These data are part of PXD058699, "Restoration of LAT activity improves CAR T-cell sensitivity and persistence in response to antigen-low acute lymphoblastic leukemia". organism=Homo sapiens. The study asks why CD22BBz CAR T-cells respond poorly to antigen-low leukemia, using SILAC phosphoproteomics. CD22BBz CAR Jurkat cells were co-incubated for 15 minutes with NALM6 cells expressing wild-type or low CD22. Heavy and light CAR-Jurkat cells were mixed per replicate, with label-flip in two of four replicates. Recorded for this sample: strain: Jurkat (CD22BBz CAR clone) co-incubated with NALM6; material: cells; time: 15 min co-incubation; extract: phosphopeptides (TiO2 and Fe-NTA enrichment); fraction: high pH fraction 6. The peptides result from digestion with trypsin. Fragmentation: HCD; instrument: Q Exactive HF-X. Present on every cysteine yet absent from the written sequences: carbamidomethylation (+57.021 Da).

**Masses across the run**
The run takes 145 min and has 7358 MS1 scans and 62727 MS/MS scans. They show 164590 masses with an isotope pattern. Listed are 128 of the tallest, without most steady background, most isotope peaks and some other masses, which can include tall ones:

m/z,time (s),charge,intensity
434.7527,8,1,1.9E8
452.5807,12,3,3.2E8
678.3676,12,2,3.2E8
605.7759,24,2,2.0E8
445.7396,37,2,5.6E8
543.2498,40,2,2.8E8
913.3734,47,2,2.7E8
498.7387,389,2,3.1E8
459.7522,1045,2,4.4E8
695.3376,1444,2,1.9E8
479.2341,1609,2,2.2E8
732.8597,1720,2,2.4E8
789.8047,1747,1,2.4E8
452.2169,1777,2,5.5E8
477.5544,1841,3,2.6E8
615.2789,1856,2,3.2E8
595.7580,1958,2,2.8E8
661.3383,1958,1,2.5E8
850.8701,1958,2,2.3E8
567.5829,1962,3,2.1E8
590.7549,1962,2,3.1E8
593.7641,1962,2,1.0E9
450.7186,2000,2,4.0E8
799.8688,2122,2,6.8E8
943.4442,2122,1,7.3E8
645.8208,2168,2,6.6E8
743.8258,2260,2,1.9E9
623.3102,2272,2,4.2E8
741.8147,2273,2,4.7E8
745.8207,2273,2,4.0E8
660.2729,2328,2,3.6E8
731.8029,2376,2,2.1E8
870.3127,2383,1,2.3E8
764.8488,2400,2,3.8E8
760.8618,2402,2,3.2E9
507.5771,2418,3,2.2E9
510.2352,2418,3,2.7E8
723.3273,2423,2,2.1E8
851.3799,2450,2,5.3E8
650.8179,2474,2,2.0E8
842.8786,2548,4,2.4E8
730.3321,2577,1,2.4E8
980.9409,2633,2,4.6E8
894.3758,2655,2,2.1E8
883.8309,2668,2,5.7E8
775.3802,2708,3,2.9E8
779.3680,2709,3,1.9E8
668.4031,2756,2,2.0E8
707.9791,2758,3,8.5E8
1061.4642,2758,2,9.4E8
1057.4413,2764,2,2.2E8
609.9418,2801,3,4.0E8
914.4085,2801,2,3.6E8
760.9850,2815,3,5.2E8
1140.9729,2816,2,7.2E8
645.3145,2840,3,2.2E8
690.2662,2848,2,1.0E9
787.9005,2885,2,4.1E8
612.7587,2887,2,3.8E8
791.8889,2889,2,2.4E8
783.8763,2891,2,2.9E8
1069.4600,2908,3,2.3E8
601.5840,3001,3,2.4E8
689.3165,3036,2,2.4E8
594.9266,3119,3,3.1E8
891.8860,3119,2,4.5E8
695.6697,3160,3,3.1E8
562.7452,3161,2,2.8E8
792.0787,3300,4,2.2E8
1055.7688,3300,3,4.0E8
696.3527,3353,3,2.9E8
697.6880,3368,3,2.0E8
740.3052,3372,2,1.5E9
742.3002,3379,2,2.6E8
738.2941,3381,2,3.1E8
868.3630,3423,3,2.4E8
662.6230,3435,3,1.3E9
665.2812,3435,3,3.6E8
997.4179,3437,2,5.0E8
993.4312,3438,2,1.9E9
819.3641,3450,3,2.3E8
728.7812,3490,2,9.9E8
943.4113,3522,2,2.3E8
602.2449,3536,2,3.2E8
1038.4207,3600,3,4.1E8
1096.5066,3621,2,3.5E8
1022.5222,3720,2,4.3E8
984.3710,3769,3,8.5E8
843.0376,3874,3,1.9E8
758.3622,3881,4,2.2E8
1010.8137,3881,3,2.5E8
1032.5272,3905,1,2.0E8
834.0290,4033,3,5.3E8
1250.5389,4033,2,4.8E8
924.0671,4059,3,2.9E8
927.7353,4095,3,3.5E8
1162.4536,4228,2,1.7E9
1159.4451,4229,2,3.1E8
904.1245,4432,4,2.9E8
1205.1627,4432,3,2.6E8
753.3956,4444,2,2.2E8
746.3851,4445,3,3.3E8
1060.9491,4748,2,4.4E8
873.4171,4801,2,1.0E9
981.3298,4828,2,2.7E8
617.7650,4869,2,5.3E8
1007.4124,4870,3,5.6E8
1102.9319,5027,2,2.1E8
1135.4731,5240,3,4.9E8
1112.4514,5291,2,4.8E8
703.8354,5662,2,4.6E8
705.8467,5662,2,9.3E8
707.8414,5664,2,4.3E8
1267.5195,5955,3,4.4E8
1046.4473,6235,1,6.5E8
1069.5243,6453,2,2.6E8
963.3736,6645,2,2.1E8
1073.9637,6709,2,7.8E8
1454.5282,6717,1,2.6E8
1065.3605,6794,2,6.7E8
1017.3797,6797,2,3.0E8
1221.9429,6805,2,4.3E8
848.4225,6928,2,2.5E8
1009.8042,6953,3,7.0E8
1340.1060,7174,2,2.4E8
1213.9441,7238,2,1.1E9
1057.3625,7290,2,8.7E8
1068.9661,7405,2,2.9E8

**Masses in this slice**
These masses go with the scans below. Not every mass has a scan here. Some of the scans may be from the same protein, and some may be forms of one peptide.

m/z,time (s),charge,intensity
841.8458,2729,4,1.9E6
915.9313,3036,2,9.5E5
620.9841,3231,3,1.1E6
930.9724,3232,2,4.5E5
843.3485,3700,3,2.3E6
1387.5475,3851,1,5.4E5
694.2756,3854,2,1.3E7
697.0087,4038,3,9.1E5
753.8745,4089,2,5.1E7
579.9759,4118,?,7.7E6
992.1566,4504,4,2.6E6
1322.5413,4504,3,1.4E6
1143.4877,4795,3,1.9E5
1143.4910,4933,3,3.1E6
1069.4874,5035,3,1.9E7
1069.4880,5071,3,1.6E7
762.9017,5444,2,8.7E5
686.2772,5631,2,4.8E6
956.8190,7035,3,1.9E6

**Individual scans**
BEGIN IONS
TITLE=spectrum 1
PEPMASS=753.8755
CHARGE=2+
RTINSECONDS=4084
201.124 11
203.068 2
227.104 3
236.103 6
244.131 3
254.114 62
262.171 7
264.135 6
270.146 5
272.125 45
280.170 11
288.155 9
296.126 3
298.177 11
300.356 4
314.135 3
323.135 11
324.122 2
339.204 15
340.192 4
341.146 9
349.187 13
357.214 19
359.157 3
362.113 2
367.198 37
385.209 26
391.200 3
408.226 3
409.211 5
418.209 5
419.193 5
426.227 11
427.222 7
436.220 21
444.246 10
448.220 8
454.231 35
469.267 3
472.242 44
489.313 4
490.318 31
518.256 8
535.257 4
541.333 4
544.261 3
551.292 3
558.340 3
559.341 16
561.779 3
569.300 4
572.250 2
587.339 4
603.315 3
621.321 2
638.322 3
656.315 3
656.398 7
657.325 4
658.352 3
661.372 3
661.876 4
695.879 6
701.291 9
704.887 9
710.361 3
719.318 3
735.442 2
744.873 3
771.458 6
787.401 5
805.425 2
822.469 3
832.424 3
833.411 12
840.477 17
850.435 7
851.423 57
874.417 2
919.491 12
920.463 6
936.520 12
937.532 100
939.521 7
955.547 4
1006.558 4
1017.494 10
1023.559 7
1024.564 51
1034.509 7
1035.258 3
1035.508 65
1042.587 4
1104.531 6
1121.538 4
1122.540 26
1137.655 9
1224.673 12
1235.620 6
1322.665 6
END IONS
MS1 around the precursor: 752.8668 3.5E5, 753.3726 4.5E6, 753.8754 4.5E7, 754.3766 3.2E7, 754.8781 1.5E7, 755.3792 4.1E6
Putative IDs:
1) SPSLSPSPPS(ph)PLEK(+4) 99%
From: Microtubule-associated protein 1B (MAP1B, P46821)
Labelled peaks: internal-SL at 201.124, a3 at 244.131, b3-H2O at 254.114, y2-H2O at 262.171, internal-SLS-H2O at 270.146, b3 at 272.125, internal-SLS at 288.155, internal-PSL at 298.177, a4 at 357.214, internal-PPS(ph) at 362.113, b4-H2O at 367.198, b4 at 385.209, a5 at 444.246, b5-H2O at 454.231, y9-H3PO4++ at 469.267, b5 at 472.242, y4 at 490.318, y9++ at 518.256, b6-H2O at 551.292, y5-H3PO4 at 559.341, y10++ at 561.779, b6 at 569.300, internal-PPS(ph)PL at 572.250, b7-H2O at 638.322, b7 at 656.315, y6-H3PO4 at 656.398, y5 at 657.325, y13-H3PO4++ at 661.372, y13-H3PO4++ isotope at 661.876, internal-PPS(ph)PLE at 701.291, parent-H3PO4++ at 704.887, y13++ at 710.361, parent-H2O++ at 744.873, b9-H2O at 832.424, y7-H2O at 833.411, y8-H3PO4 at 840.477, b9 at 850.435, y7 at 851.423, y9-H3PO4 at 937.532, y9-H2O at 1017.494, y10-H3PO4 at 1024.564, y9 at 1035.508, y10-H2O at 1104.531, y10 at 1122.540, y11-H3PO4 at 1137.655, y12-H3PO4 at 1224.673, y11 at 1235.620, y12 at 1322.665

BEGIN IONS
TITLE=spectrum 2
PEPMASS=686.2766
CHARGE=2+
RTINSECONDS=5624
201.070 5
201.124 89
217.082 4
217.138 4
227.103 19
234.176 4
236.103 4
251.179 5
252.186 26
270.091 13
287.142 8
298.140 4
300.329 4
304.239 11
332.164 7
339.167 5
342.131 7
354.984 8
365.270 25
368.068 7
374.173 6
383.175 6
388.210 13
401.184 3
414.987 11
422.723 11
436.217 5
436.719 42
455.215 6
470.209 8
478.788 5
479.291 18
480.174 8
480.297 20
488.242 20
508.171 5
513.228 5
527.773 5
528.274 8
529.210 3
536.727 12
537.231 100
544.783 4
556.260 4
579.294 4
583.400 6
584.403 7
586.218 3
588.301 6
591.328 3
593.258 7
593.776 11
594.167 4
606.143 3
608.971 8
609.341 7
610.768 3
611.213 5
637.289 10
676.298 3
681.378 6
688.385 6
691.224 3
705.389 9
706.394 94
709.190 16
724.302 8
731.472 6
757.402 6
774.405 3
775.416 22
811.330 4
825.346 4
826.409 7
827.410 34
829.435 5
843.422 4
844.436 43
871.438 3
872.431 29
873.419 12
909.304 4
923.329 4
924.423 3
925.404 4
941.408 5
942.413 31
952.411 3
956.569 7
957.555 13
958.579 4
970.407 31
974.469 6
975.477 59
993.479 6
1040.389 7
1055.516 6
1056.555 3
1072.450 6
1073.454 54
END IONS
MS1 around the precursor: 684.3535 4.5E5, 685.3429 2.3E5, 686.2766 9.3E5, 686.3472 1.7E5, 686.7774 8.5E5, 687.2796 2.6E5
Putative IDs:
1) SLMS(ph)S(ph)PEDLTK(+4) 99%
From: Microtubule-associated protein 1B (MAP1B, P46821)
Labelled peaks: b2 at 201.124, internal-PE at 227.103, y2-H2O at 234.176, y2 at 252.186, b3 at 332.164, internal-PED at 342.131, y3 at 365.270, y7-H3PO4++ at 388.210, b4-H3PO4 at 401.184, internal-PEDL at 455.215, y4 at 480.297, y9-H3PO4++ at 537.231, internal-PEDLT at 556.260, y9++ at 586.218, y5-H2O at 591.328, y10-H3PO4++ at 593.776, y5 at 609.341, parent-H3PO4++ at 637.289, y6-H2O at 688.385, y6 at 706.394, y7-H3PO4 at 775.416, b8-H3PO4 at 909.304, y8-H3PO4 at 942.413, y8 at 1040.389, y9-H3PO4 at 1073.454

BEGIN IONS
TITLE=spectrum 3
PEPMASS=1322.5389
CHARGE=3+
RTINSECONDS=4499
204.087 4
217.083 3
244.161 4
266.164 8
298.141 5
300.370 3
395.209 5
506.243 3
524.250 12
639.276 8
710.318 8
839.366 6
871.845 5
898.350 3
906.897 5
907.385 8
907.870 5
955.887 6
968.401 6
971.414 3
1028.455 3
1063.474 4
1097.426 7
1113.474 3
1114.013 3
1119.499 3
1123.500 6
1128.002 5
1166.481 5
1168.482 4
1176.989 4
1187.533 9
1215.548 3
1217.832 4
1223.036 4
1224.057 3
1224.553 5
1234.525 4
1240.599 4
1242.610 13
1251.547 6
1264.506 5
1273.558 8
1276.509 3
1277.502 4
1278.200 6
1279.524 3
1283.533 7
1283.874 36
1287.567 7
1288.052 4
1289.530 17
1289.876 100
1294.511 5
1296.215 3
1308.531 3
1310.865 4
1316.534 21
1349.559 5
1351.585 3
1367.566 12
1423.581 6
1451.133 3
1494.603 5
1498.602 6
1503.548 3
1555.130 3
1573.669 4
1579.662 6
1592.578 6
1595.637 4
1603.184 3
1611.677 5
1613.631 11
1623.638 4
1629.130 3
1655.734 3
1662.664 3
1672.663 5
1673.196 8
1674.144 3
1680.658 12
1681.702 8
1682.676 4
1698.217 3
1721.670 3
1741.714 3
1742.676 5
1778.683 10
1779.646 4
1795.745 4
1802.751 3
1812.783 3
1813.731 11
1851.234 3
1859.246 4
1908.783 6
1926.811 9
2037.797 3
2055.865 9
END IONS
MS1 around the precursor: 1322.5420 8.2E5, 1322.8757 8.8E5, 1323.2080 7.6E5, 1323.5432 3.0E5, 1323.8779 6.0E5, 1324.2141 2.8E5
Putative IDs:
1) ESVASGDDR(+6)AEEDMDEAIEK(+4)GEAEQS(ph)EEEADEEDK(+4) 99%
From: Microtubule-associated protein 1B (MAP1B, P46821)
Labelled peaks: b2 at 217.083, y2 at 266.164, b3-H2O at 298.141, y3 at 395.209, y4-H2O at 506.243, y4 at 524.250, y5 at 639.276, y6 at 710.318, y7 at 839.366, b16++ at 871.845, b17-H2O++ at 898.350, y16-H3PO4++ at 906.897, y16++ at 955.887, y8 at 968.401, y17-H3PO4++ at 971.414, y19-H3PO4++ at 1063.474, y9 at 1097.426, b11 at 1123.500, y20-H3PO4++ at 1128.002, y10-H3PO4 at 1166.481, y20-NH3++ at 1168.482, y20++ at 1176.989, b22++ at 1187.533, b23++ at 1223.036, y21++ at 1234.525, y34+++ at 1279.524, b24++ at 1287.567, parent-H3PO4+++ at 1289.876, y11-H3PO4 at 1294.511, y23-H3PO4++ at 1308.531, parent-H2O+++ at 1316.534, b13-H2O at 1349.559, b25++ at 1351.585, b13 at 1367.566, y12-H3PO4 at 1423.581, y13-H3PO4 at 1494.603, b14 at 1498.602, y12-H2O at 1503.548, b28-H2O++ at 1555.130, b29-H3PO4++ at 1579.662, y13 at 1592.578, b15-H2O at 1595.637, y27++ at 1603.184, y28-H3PO4++ at 1611.677, b15 at 1613.631, y14-H3PO4 at 1623.638, b31-H3PO4++ at 1672.663, y15-H3PO4 at 1680.658, b31++ at 1721.670, b16 at 1742.676, y16-H3PO4 at 1812.783, b17 at 1813.731, b34-H3PO4++ at 1859.246, b18-H2O at 1908.783, b18 at 1926.811, b19-H2O at 2037.797, b19 at 2055.865

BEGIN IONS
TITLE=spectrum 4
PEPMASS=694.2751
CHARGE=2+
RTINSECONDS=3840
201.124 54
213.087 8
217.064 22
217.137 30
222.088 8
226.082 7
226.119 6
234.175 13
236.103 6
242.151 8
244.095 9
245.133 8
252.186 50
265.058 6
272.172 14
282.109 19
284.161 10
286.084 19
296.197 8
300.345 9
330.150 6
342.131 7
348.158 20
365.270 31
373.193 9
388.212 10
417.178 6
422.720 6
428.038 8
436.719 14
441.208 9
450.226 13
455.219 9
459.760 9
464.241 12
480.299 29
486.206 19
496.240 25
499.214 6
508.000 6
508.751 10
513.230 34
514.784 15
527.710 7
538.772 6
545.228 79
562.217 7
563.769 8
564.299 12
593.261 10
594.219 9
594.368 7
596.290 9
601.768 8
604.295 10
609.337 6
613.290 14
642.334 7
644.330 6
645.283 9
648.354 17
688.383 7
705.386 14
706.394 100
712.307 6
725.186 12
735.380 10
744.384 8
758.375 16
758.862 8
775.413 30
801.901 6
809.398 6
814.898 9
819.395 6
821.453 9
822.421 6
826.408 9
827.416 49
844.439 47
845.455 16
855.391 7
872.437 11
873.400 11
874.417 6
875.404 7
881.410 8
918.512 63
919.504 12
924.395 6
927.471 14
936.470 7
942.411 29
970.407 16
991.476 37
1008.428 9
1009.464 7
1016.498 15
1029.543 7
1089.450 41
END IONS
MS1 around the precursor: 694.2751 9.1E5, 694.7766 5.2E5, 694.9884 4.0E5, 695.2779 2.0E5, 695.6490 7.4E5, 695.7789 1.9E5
Against scan 2, the neutral mass is about 16.00 Da heavier. Shared peaks include that scan's b2, y2, y3, y4, y5 and y6. Moved by the same mass, divided by the ion's charge: scan 2's b3 to 348.158, y9++ to 594.219.
Putative IDs:
1) SLM(ox)S(ph)S(ph)PEDLTK(+4) 99%
From: Microtubule-associated protein 1B (MAP1B, P46821)
Labelled peaks: b2 at 201.124, y2-H2O at 234.175, y2 at 252.186, b3-CH4SO at 284.161, b3-H2O at 330.150, internal-PED at 342.131, b3 at 348.158, y3 at 365.270, y7-H3PO4++ at 388.212, b4-H3PO4 at 417.178, y4 at 480.299, y9-H3PO4++ at 545.228, y9-CH4SO++ at 562.217, y9++ at 594.219, y10-H3PO4++ at 601.768, y5 at 609.337, parent-H3PO4++ at 645.283, y6-H2O at 688.383, y6 at 706.394, y7-H3PO4 at 775.413, y7-H2O at 855.391, y7 at 873.400, y8-H3PO4 at 942.411, y9-H3PO4 at 1089.450

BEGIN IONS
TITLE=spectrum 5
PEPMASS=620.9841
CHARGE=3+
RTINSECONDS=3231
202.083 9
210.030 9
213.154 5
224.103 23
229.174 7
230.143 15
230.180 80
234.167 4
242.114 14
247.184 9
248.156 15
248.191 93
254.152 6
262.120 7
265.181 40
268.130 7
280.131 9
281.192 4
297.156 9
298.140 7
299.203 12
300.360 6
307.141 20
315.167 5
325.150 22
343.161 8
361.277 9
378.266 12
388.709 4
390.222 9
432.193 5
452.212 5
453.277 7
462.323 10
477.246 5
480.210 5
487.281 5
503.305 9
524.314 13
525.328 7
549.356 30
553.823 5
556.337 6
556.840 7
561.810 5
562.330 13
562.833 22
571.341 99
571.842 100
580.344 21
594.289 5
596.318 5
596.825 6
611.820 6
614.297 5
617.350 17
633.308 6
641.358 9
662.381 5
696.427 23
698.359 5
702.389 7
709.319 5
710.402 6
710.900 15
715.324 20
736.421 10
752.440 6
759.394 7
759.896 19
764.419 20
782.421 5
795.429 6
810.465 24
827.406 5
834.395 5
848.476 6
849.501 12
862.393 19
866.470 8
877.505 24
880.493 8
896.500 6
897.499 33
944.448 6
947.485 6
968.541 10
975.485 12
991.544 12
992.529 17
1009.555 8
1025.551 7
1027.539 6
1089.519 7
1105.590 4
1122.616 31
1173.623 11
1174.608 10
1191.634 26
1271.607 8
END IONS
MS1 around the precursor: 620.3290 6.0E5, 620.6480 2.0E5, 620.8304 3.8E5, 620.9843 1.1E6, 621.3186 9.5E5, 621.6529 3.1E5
Putative IDs:
1) GPSTPK(+4)S(ph)PGASNFSTLPK(+4) 99%
From: Ubiquitin carboxyl-terminal hydrolase 15 (USP15, Q9Y4E8)
Labelled peaks: b3-H2O at 224.103, y2-H2O at 230.180, b3 at 242.114, y2 at 248.191, a4 at 315.167, b4-H2O at 325.150, b4 at 343.161, y3 at 361.277, y4 at 462.323, y5 at 549.356, y11++ at 561.810, y12-H3PO4++ at 596.318, y12-H3PO4++ isotope at 596.825, b7-H3PO4 at 641.358, y13-H3PO4++ at 662.381, y6 at 696.427, y14-H3PO4++ at 710.900, y14++ at 759.896, b9-H3PO4 at 795.429, y7 at 810.465, b10-H3PO4 at 866.470, y8 at 897.499, y9 at 968.541, y10 at 1025.551, y11-NH3 at 1105.590, y11 at 1122.616, y12-H3PO4 at 1191.634, y12-H2O at 1271.607

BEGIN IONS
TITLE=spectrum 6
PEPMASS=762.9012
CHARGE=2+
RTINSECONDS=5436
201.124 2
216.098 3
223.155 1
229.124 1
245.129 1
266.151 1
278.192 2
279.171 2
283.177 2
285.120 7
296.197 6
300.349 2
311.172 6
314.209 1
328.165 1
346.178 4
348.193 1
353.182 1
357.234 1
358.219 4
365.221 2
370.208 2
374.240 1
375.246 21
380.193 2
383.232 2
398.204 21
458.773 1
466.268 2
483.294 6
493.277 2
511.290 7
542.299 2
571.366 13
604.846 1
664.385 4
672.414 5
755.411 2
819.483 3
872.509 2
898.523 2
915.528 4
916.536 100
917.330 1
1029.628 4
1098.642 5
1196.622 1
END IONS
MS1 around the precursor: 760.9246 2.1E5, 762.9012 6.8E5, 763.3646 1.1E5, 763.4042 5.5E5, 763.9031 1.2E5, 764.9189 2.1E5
Putative IDs:
1) LSQS(ph)IPFTPVPPR(+6) 99%
From: Transient receptor potential cation channel subfamily M member 7 (TRPM7, Q96QT4)
Labelled peaks: b2 at 201.124, internal-SQ at 216.098, internal-PF at 245.129, y2 at 278.192, b3-H2O at 311.172, internal-PFT-H2O at 328.165, internal-PFT at 346.178, y3-H2O at 357.234, y3-NH3 at 358.219, y3 at 375.246, b4-H3PO4 at 398.204, y8++ at 458.773, b5-H3PO4 at 511.290, internal-PFTPV at 542.299, y5 at 571.366, y6 at 672.414, b7-H3PO4 at 755.411, y7 at 819.483, y8-H2O at 898.523, y8 at 916.536, y9 at 1029.628, y10-H3PO4 at 1098.642, y10 at 1196.622

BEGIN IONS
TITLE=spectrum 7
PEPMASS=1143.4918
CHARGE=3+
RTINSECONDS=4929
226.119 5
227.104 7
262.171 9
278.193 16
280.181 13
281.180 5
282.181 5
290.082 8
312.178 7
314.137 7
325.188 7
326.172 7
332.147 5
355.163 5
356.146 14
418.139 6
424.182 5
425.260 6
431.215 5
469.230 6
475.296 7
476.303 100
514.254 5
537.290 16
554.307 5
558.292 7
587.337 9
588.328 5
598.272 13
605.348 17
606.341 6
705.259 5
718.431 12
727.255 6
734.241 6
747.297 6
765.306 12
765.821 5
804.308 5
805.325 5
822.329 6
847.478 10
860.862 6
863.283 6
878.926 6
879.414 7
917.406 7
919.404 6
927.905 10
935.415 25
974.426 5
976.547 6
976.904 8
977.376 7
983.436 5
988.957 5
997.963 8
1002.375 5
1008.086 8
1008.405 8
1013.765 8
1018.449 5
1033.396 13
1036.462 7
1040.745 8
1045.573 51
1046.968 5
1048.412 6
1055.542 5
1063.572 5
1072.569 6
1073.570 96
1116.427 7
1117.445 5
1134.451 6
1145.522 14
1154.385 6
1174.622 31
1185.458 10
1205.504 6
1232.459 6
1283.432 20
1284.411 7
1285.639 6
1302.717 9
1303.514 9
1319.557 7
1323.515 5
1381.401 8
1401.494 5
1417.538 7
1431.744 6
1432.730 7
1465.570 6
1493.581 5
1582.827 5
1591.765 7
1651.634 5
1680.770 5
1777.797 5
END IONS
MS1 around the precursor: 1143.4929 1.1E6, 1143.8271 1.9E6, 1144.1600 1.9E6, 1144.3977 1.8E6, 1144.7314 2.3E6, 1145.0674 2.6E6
Putative IDs:
1) GPAES(ph)PDEGITTTEGEGECEQTPEELEPVEK(+4) 99%
From: Microtubule-associated protein 1B (MAP1B, P46821)
Labelled peaks: b3 at 226.119, internal-PE at 227.104, y2-H2O at 262.171, y2 at 280.181, internal-EC at 290.082, internal-TTE-H2O at 314.137, internal-EPV at 326.172, internal-TTE at 332.147, b4 at 355.163, internal-PEE at 356.146, internal-CEQ at 418.139, b5-H3PO4 at 424.182, internal-PEEL at 469.230, y4 at 476.303, y9++ at 537.290, y5-H2O at 587.337, y5-NH3 at 588.328, internal-PEELE at 598.272, y5 at 605.348, y6 at 718.431, b7 at 734.241, b8-H3PO4 at 765.306, b9-H3PO4 at 822.329, y7 at 847.478, b8 at 863.283, b10-H3PO4 at 935.415, b10 at 1033.396, b11-H3PO4 at 1036.462, y18++ at 1046.968, y9-H2O at 1055.542, y9 at 1073.570, b11-H2O at 1116.427, b11 at 1134.451, y10 at 1174.622, y11-NH3 at 1285.639, b14 at 1465.570, y13 at 1591.765, b16 at 1651.634, y15 at 1777.797

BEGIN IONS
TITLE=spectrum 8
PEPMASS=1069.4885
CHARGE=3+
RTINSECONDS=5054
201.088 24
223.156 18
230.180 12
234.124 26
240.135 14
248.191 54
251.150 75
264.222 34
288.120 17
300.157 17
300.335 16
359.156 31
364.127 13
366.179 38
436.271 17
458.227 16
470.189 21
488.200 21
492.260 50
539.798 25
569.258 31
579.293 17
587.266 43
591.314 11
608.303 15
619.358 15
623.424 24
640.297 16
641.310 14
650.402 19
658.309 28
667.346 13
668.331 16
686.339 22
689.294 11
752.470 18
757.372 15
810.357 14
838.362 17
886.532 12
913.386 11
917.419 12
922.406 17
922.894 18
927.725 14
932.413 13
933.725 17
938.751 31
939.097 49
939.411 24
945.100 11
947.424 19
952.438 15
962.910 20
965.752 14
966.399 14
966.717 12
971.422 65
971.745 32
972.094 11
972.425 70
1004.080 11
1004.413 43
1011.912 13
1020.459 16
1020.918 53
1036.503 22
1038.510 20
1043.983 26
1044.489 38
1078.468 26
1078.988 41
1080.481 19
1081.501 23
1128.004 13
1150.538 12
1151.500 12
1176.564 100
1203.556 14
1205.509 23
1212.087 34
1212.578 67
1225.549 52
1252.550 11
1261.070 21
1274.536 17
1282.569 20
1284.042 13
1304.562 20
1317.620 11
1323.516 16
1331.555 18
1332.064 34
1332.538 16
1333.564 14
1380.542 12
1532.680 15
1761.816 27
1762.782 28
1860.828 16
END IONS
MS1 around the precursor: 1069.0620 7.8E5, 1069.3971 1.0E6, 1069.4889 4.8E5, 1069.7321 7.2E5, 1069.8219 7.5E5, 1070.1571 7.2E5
Putative IDs:
1) VSAEAEVAPVS(ph)PEVTQEVVEEHCASPEDK(+4) 99%
From: Microtubule-associated protein 1B (MAP1B, P46821)
Labelled peaks: b3-H2O at 240.135, internal-SAE at 288.120, internal-AEV at 300.157, internal-TQE at 359.156, internal-PVS(ph) at 364.127, b5 at 458.227, y4 at 492.260, b6-H2O at 569.258, y5 at 579.293, b6 at 587.266, b7-H2O at 668.331, b7 at 686.339, internal-PVS(ph)PEV at 689.294, b8 at 757.372, y7 at 810.357, y16-NH3++ at 922.406, y8 at 947.424, y18++ at 1043.983, y18++ isotope at 1044.489, y20-H3PO4++ at 1128.004, y21-H3PO4++ at 1176.564, y10 at 1205.509, y22-H3PO4++ at 1212.087, y21++ at 1225.549, y22-NH3++ at 1252.550, y22++ at 1261.070, y11 at 1304.562, y13 at 1532.680, y15 at 1761.816, y16 at 1860.828

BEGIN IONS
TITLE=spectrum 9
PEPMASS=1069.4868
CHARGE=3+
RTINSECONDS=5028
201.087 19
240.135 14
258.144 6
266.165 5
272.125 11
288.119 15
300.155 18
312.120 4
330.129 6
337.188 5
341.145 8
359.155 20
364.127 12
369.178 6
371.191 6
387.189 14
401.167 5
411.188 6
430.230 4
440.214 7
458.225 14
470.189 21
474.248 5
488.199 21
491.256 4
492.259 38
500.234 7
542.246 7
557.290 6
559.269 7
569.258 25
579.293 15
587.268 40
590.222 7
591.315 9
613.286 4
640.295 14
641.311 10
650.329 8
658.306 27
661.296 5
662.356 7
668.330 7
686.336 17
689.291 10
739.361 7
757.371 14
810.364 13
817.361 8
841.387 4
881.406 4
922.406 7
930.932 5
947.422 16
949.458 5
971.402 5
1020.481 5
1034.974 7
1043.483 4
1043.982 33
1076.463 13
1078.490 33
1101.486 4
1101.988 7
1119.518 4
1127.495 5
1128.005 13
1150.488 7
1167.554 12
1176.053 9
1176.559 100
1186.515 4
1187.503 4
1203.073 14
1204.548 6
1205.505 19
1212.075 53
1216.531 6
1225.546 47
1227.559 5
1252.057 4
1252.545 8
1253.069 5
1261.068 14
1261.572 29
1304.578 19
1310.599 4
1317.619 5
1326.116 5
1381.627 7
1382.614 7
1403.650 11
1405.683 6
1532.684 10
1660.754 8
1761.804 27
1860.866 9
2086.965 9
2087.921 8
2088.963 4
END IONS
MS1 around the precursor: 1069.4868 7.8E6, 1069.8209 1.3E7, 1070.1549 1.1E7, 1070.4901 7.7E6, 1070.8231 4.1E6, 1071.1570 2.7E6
Same precursor as scan 8 and at about the same time. Shared peaks include scan 8's y10, y11, y13, y15, y16, y18++, y21++ and y22++.
Putative IDs:
1) VSAEAEVAPVS(ph)PEVTQEVVEEHCASPEDK(+4) 99%
From: Microtubule-associated protein 1B (MAP1B, P46821)
Labelled peaks: internal-AE at 201.087, b3-H2O at 240.135, b3 at 258.144, y2 at 266.165, internal-AEA at 272.125, internal-SAE at 288.119, internal-AEV at 300.155, internal-EAE-H2O at 312.120, internal-EAE at 330.129, internal-TQE-H2O at 341.145, internal-TQE at 359.155, internal-PVS(ph) at 364.127, b4-H2O at 369.178, internal-AEVA at 371.191, b4 at 387.189, internal-AEAE at 401.167, a5 at 430.230, b5-H2O at 440.214, b5 at 458.225, y4-H2O at 474.248, y4 at 492.259, a6 at 559.269, b6-H2O at 569.258, y5 at 579.293, b6 at 587.268, internal-PVS(ph)PE at 590.222, y6 at 650.329, b7-H2O at 668.330, b7 at 686.336, internal-PVS(ph)PEV at 689.291, b8-H2O at 739.361, b8 at 757.371, y7 at 810.364, y15++ at 881.406, y16-NH3++ at 922.406, y16++ at 930.932, y8 at 947.422, y18-H2O++ at 1034.974, y18++ at 1043.982, y9 at 1076.463, y19-H3PO4++ at 1078.490, y19++ at 1127.495, y19++ isotope at 1128.005, y21-H3PO4++ at 1176.559, y10-H2O at 1187.503, y10 at 1205.505, y22-H3PO4++ at 1212.075, y21-H2O++ at 1216.531, y21++ at 1225.546, y22-H2O++ at 1252.057, y22-NH3++ at 1252.545, y22++ at 1261.068, y22++ isotope at 1261.572, y11 at 1304.578, y23++ at 1310.599, y24-H3PO4++ at 1326.116, y12 at 1403.650, y13 at 1532.684, y14 at 1660.754, y15 at 1761.804, y16 at 1860.866, y18 at 2086.965

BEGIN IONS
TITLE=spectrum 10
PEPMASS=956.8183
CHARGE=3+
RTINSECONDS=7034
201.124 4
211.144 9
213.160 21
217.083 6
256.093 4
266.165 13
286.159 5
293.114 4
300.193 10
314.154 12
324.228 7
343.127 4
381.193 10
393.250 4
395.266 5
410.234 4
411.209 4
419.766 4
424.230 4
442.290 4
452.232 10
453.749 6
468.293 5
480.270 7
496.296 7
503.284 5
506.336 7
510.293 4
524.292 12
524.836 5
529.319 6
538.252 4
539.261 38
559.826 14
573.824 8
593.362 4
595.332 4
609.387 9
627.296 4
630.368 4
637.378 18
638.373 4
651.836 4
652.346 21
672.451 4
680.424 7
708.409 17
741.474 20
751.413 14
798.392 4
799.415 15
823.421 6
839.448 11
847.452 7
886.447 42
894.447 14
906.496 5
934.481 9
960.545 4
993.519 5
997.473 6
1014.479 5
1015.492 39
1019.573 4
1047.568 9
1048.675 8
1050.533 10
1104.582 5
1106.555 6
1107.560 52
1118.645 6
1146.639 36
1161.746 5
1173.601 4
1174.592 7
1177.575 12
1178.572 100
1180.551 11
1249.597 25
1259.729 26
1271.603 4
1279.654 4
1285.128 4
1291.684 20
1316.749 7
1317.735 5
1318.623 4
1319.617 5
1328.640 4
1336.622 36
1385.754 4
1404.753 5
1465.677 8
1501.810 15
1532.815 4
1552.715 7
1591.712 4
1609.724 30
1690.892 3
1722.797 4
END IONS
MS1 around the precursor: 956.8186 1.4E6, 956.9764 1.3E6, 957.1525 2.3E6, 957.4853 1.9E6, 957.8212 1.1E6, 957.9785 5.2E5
Putative IDs:
1) VLSPLR(+6)S(ph)PPLIGSESAYESFLSADDK(+4) 98%
From: Microtubule-associated protein 1B (MAP1B, P46821)
Labelled peaks: internal-LS at 201.124, internal-PL at 211.144, b2 at 213.160, internal-SE at 217.083, y2 at 266.165, internal-YE at 293.114, b3 at 300.193, internal-PLI at 324.228, y3 at 381.193, b8-H3PO4++ at 419.766, y4 at 452.232, b9-H3PO4++ at 468.293, b10-H3PO4++ at 524.836, y5 at 539.261, b10++ at 573.824, b11++ at 630.368, y6 at 652.346, b6 at 672.451, b7-H3PO4 at 741.474, y7 at 799.415, b7 at 839.448, y8 at 886.447, y9-H2O at 997.473, y9 at 1015.492, b10-H3PO4 at 1048.675, a10 at 1118.645, b10 at 1146.639, b11-H3PO4 at 1161.746, y11 at 1249.597, b11 at 1259.729, y24-H3PO4++ at 1279.654, y23++ at 1285.128, b12 at 1316.749, y12-H2O at 1318.623, y12-H2O isotope at 1319.617, y24++ at 1328.640, y12 at 1336.622, b13-H2O at 1385.754, y13 at 1465.677, b14 at 1532.815, y14 at 1552.715, y15-H2O at 1591.712, y15 at 1609.724, b16 at 1690.892, y16 at 1722.797

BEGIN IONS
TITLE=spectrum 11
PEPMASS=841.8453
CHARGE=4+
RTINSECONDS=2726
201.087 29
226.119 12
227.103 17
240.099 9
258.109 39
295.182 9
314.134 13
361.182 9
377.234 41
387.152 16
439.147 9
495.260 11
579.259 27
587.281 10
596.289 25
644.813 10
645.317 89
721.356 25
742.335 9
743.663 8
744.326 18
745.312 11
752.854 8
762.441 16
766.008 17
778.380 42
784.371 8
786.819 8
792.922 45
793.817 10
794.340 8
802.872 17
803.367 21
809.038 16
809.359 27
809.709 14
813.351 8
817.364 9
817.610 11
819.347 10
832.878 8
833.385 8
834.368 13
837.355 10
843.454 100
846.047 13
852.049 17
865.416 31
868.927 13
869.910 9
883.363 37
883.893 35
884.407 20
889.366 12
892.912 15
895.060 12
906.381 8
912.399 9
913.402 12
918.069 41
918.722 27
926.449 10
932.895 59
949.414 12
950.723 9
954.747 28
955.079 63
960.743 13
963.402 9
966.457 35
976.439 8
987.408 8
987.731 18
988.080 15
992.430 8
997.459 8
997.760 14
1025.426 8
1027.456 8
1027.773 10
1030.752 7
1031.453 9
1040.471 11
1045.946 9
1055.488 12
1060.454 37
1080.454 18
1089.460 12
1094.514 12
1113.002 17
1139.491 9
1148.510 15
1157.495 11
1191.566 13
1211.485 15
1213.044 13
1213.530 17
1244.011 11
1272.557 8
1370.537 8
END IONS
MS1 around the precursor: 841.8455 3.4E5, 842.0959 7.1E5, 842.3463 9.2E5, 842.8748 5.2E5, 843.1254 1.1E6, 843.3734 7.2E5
Putative IDs:
1) GEAEQS(ph)EEEADEEDK(+4)AEDAR(+6)EEEYEPEK(+4) 99%
From: Microtubule-associated protein 1B (MAP1B, P46821)
Labelled peaks: b3-H2O at 240.099, b3 at 258.109, y3 at 377.234, b4 at 387.152, y10++ at 645.317, y18+++ at 742.335, y19+++ at 766.008, y13++ at 802.872, y13++ isotope at 803.367, y20+++ at 809.038, y21+++ at 852.049, y14++ at 868.927, y22+++ at 895.060, y15++ at 926.449, y23+++ at 950.723, y17++ at 1055.488, y18++ at 1113.002, y19++ at 1148.510, y20++ at 1213.044

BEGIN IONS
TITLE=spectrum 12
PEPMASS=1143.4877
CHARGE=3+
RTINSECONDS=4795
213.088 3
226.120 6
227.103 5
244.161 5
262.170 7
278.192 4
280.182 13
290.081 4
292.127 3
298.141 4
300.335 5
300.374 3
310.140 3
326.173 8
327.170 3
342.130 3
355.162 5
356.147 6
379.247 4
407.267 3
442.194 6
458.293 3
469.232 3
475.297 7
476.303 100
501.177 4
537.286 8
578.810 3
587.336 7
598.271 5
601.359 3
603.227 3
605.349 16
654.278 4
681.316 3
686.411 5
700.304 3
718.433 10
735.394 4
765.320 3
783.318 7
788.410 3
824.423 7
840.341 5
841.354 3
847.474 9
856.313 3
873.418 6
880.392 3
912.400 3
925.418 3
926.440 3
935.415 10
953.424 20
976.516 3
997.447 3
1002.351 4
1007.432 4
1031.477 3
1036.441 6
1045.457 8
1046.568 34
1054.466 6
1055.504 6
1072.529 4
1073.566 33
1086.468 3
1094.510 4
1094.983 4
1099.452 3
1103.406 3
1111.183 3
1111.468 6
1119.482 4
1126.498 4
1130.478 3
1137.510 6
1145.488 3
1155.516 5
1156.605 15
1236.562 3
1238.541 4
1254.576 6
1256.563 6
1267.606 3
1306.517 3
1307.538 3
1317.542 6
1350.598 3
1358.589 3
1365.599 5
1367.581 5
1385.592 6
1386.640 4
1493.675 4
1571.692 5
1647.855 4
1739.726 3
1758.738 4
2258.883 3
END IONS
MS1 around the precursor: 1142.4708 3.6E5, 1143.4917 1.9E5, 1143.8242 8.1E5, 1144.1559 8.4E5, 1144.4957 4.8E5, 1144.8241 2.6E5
The same precursor as scan 7, but 2 min earlier. A modification may sit on another residue here, which would move the fragments between the two sites. Shared peaks include scan 7's b4, y2, y4, y5, y6, y7, y9 and y9++.
Putative IDs:
1) GPAESPDEGITTTEGEGECEQT(ph)PEELEPVEK(+4) 99%
From: Microtubule-associated protein 1B (MAP1B, P46821)
Labelled peaks: internal-PD at 213.088, b3 at 226.120, internal-PE at 227.103, y2-H2O at 262.170, y2 at 280.182, internal-EC at 290.081, internal-PAE at 298.141, internal-EPV at 326.173, a4 at 327.170, internal-PDE at 342.130, b4 at 355.162, internal-PEE at 356.147, y3 at 379.247, b5 at 442.194, y4-H2O at 458.293, internal-PEEL at 469.232, y4 at 476.303, y9++ at 537.286, y10-H3PO4++ at 578.810, y5-H2O at 587.336, internal-PEELE at 598.271, y5 at 605.349, b7 at 654.278, y6 at 718.433, b8-H2O at 765.320, b8 at 783.318, b9 at 840.341, y7 at 847.474, y15-H3PO4++ at 880.392, b10-H2O at 935.415, b10 at 953.424, y8 at 976.516, b11-H2O at 1036.441, b11 at 1054.466, y9 at 1073.566, b12-H2O at 1137.510, b12 at 1155.516, y10-H3PO4 at 1156.605, y10-H2O at 1236.562, y21++ at 1238.541, y10 at 1254.576, b13 at 1256.563, y11-NH3 at 1365.599, b14-H2O at 1367.581, b14 at 1385.592, y12-H2O at 1493.675, b16 at 1571.692, b18-H2O at 1739.726

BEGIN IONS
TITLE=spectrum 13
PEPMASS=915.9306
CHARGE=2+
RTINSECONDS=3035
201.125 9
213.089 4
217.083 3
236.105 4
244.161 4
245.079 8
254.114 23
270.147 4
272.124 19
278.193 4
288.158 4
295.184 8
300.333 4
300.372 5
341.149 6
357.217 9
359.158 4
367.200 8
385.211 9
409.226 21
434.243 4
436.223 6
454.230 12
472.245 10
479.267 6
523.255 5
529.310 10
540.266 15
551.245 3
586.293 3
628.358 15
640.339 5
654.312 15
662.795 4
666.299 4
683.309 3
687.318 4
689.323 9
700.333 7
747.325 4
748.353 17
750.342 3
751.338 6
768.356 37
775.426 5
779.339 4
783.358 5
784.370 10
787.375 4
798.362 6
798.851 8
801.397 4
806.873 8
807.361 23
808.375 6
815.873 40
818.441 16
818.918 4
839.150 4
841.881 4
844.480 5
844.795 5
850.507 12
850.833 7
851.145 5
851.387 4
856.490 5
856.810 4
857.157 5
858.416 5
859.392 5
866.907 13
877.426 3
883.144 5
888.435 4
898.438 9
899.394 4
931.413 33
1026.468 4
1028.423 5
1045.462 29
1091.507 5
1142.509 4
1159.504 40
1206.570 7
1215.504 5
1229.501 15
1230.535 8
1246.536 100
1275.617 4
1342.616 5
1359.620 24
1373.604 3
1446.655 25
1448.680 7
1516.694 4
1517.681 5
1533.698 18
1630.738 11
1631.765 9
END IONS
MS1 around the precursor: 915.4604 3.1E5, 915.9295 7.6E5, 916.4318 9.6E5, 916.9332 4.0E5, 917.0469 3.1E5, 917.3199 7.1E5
Putative IDs:
1) ISPSSLSNNYNNMNNR(+6) 99%
From: Ubiquitin carboxyl-terminal hydrolase 15 (USP15, Q9Y4E8)
Labelled peaks: b2 at 201.125, internal-SPS-H2O at 254.114, internal-SSL-H2O at 270.147, internal-SPS at 272.124, internal-SSL at 288.158, y2 at 295.184, a4 at 357.217, internal-SPSS at 359.158, b4-H2O at 367.200, b4 at 385.211, y3 at 409.226, b5-H2O at 454.230, b5 at 472.245, y4 at 540.266, y5 at 654.312, y6-NH3 at 751.338, y6 at 768.356, y14-H2O++ at 806.873, y14-NH3++ at 807.361, y14++ at 815.873, y15++ at 859.392, y7 at 931.413, y8-NH3 at 1028.423, y8 at 1045.462, y9 at 1159.504, y10-NH3 at 1229.501, y10 at 1246.536, y11 at 1359.620, y12 at 1446.655, y13 at 1533.698, y14 at 1630.738

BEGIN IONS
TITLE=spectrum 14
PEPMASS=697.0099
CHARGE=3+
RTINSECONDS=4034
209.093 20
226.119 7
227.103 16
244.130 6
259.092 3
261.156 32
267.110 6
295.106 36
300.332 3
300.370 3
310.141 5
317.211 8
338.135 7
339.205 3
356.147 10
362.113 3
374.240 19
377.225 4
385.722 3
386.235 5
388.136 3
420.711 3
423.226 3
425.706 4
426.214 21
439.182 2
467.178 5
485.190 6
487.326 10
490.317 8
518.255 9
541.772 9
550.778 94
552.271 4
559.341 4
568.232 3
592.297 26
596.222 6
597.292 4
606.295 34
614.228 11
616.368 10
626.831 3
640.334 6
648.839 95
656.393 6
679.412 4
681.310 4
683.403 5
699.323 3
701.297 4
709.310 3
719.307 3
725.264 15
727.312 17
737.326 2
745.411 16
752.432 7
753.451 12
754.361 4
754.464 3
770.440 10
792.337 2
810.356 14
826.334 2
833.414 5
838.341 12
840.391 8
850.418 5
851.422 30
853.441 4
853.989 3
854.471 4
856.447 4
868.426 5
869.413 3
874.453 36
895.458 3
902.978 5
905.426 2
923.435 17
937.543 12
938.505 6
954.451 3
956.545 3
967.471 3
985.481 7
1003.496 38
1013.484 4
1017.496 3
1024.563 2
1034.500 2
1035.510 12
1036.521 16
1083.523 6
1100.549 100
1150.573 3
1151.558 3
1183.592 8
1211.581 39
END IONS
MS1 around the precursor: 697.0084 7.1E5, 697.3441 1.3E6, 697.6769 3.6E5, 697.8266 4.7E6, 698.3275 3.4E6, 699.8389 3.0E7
Putative IDs:
1) VSPSK(+4)S(ph)PSLSPSPPS(ph)PLEK(+4) 35%
2) VSPSK(+4)SPS(ph)LSPSPPS(ph)PLEK(+4) 25%
3) VS(ph)PSK(+4)SPSLSPSPPS(ph)PLEK(+4) 20%
4) VSPS(ph)K(+4)SPSLSPSPPS(ph)PLEK(+4) 10%
The peaks do not settle the modification site.
From: Microtubule-associated protein 1B (MAP1B, P46821)
Labelled peaks, assuming the first: y7-H3PO4++ at 377.225, y7++ at 426.214, y4 at 490.317, y9++ at 518.255, y5-H3PO4 at 559.341, y6-H3PO4 at 656.393, y7-H3PO4 at 753.451, y6 at 754.361, y7-H2O at 833.414, y7 at 851.422, b17-H3PO4++ at 856.447, y17-H3PO4++ at 902.978, b17++ at 905.426, y9-H3PO4 at 937.543, b10-H3PO4 at 956.545, b9 at 967.471, y9-H2O at 1017.496, y10-H3PO4 at 1024.563, y9 at 1035.510, b10-H2O at 1036.521, b11 at 1151.558

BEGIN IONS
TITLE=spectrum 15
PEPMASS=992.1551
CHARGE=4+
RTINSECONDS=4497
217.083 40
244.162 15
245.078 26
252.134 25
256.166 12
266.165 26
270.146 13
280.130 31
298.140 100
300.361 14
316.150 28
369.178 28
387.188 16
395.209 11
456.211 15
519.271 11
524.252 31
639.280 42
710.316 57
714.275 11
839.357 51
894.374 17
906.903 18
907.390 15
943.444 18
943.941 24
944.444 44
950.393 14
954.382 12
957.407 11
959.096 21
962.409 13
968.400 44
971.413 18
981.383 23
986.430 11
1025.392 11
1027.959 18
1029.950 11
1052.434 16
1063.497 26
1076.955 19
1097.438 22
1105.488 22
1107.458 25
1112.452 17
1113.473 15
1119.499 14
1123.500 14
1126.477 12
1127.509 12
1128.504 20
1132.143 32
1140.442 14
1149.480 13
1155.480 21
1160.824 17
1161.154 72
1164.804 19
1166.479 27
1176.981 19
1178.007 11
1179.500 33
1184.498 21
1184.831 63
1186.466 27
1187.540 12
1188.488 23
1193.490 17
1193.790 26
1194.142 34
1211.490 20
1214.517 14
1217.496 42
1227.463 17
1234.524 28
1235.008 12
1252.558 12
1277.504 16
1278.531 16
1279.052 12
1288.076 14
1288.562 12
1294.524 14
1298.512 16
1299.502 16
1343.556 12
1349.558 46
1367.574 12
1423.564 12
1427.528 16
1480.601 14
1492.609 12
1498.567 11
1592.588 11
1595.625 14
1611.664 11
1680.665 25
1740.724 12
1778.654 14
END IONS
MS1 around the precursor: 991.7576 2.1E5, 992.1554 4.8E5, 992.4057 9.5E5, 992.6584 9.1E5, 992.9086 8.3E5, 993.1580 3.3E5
The same neutral mass as scan 3, at another charge and at about the same time. Shared peaks include that scan's y5, y6, y7, y8, y9, y13, y20++ and y21++.
Putative IDs:
1) ESVASGDDR(+6)AEEDMDEAIEK(+4)GEAEQS(ph)EEEADEEDK(+4) 99%
From: Microtubule-associated protein 1B (MAP1B, P46821)
Labelled peaks: b2 at 217.083, internal-ED at 245.078, y2 at 266.165, b3-H2O at 298.140, b3 at 316.150, b4-H2O at 369.178, b4 at 387.188, y3 at 395.209, b5-H2O at 456.211, y4 at 524.252, y5 at 639.280, y6 at 710.316, y7 at 839.357, y16-H3PO4++ at 906.903, y8-H2O at 950.393, y8 at 968.400, y17-H3PO4++ at 971.413, y18-H3PO4++ at 1027.959, y19-H3PO4++ at 1063.497, y18++ at 1076.955, y9 at 1097.438, b11-H2O at 1105.488, y28+++ at 1107.458, y19++ at 1112.452, b11 at 1123.500, y30+++ at 1164.804, y10-H3PO4 at 1166.479, y20++ at 1176.981, b23-NH3++ at 1214.517, y32+++ at 1217.496, y21++ at 1234.524, b12 at 1252.558, b24-H2O++ at 1278.531, b24-NH3++ at 1279.052, y11-H3PO4 at 1294.524, b13-H2O at 1349.558, b13 at 1367.574, y12-H3PO4 at 1423.564, b14-H2O at 1480.601, y13 at 1592.588, b15-H2O at 1595.625, y28-H3PO4++ at 1611.664, y15-H3PO4 at 1680.665, y15 at 1778.654

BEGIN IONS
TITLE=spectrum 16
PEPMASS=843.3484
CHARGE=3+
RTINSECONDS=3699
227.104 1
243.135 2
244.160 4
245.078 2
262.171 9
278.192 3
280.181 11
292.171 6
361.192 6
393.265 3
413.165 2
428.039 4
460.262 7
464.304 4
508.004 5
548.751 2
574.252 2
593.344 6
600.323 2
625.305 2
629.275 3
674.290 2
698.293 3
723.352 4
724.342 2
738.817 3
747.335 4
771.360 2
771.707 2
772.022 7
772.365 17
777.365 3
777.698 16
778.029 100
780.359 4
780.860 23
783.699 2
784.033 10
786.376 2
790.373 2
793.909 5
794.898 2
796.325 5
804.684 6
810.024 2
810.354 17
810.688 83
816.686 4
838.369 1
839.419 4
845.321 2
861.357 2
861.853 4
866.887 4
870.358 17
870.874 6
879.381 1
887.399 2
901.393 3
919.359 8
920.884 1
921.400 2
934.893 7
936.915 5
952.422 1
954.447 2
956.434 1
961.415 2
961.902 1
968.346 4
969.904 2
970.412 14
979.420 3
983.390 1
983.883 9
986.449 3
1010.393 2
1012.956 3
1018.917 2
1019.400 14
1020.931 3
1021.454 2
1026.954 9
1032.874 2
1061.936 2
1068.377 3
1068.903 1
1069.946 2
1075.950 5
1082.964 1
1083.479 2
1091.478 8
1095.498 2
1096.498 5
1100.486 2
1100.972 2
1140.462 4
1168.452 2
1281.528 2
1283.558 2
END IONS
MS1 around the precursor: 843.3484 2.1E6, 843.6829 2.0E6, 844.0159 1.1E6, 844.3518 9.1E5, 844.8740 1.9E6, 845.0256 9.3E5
Putative IDs:
1) R(+6)ES(ph)VAS(ph)GDDR(+6)AEEDMDEAIEK(+4) 99%
From: Microtubule-associated protein 1B (MAP1B, P46821)
Labelled peaks: internal-IE at 243.135, internal-ED at 245.078, y2-H2O at 262.171, y2 at 280.181, b2 at 292.171, b3-H3PO4 at 361.192, y3 at 393.265, b4-H3PO4 at 460.262, y4 at 464.304, b10-H3PO4++ at 574.252, y5 at 593.344, b5 at 629.275, b12-H3PO4++ at 674.290, b6-H3PO4 at 698.293, y12++ at 723.352, b13-H3PO4++ at 738.817, y13++ at 780.860, b14-H3PO4++ at 796.325, parent-H3PO4+++ at 810.688, y14++ at 838.369, y7 at 839.419, b14++ at 845.321, b15-H3PO4++ at 861.853, y15++ at 866.887, b8-H3PO4 at 870.358, y16-H3PO4++ at 901.393, b16-H3PO4++ at 919.359, y17-H3PO4++ at 936.915, y8 at 954.447, b16++ at 968.346, b17-H3PO4++ at 983.883, y18-H3PO4++ at 986.449, b18-H3PO4++ at 1019.400, b17++ at 1032.874, b18++ at 1068.377, y19-H3PO4++ at 1069.946, b19-H3PO4++ at 1075.950, y9 at 1083.479, b20-H3PO4++ at 1140.462, y11 at 1283.558

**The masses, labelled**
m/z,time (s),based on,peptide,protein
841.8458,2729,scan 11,GEAEQS(ph)EEEADEEDK(+4)AEDAR(+6)EEEYEPEK(+4),MAP1B
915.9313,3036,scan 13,ISPSSLSNNYNNMNNR(+6),USP15
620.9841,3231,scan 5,GPSTPK(+4)S(ph)PGASNFSTLPK(+4),USP15
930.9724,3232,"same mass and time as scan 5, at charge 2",GPSTPK(+4)S(ph)PGASNFSTLPK(+4),USP15
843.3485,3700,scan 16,R(+6)ES(ph)VAS(ph)GDDR(+6)AEEDMDEAIEK(+4),MAP1B
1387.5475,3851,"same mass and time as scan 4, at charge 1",SLM(ox)S(ph)S(ph)PEDLTK(+4),MAP1B
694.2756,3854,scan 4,SLM(ox)S(ph)S(ph)PEDLTK(+4),MAP1B
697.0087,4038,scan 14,VSPSK(+4)S(ph)PSLSPSPPS(ph)PLEK(+4) (site uncertain),MAP1B
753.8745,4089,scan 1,SPSLSPSPPS(ph)PLEK(+4),MAP1B
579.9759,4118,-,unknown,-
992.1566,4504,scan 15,ESVASGDDR(+6)AEEDMDEAIEK(+4)GEAEQS(ph)EEEADEEDK(+4),MAP1B
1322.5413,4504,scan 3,ESVASGDDR(+6)AEEDMDEAIEK(+4)GEAEQS(ph)EEEADEEDK(+4),MAP1B
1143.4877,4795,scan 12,GPAESPDEGITTTEGEGECEQT(ph)PEELEPVEK(+4),MAP1B
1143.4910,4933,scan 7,GPAES(ph)PDEGITTTEGEGECEQTPEELEPVEK(+4),MAP1B
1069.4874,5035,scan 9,VSAEAEVAPVS(ph)PEVTQEVVEEHCASPEDK(+4),MAP1B
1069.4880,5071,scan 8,VSAEAEVAPVS(ph)PEVTQEVVEEHCASPEDK(+4),MAP1B
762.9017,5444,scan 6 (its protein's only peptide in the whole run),LSQS(ph)IPFTPVPPR(+6),TRPM7 (rests on one peptide)
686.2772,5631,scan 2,SLMS(ph)S(ph)PEDLTK(+4),MAP1B
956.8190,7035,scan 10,VLSPLR(+6)S(ph)PPLIGSESAYESFLSADDK(+4),MAP1B

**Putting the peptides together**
- Scans 1, 2, 3, 4, 7, 8, 9, 10, 11, 12, 14, 15 and 16: 9 peptides of Microtubule-associated protein 1B (MAP1B, P46821). These scans cover residues 828-838, 887-917, 990-1038, 1251-1269, 1288-1316 and 1394-1419 of its 2468 residues.
- Scans 5 and 13: 2 peptides of Ubiquitin carboxyl-terminal hydrolase 15 (USP15, Q9Y4E8). These scans cover residues 223-256 of its 981 residues.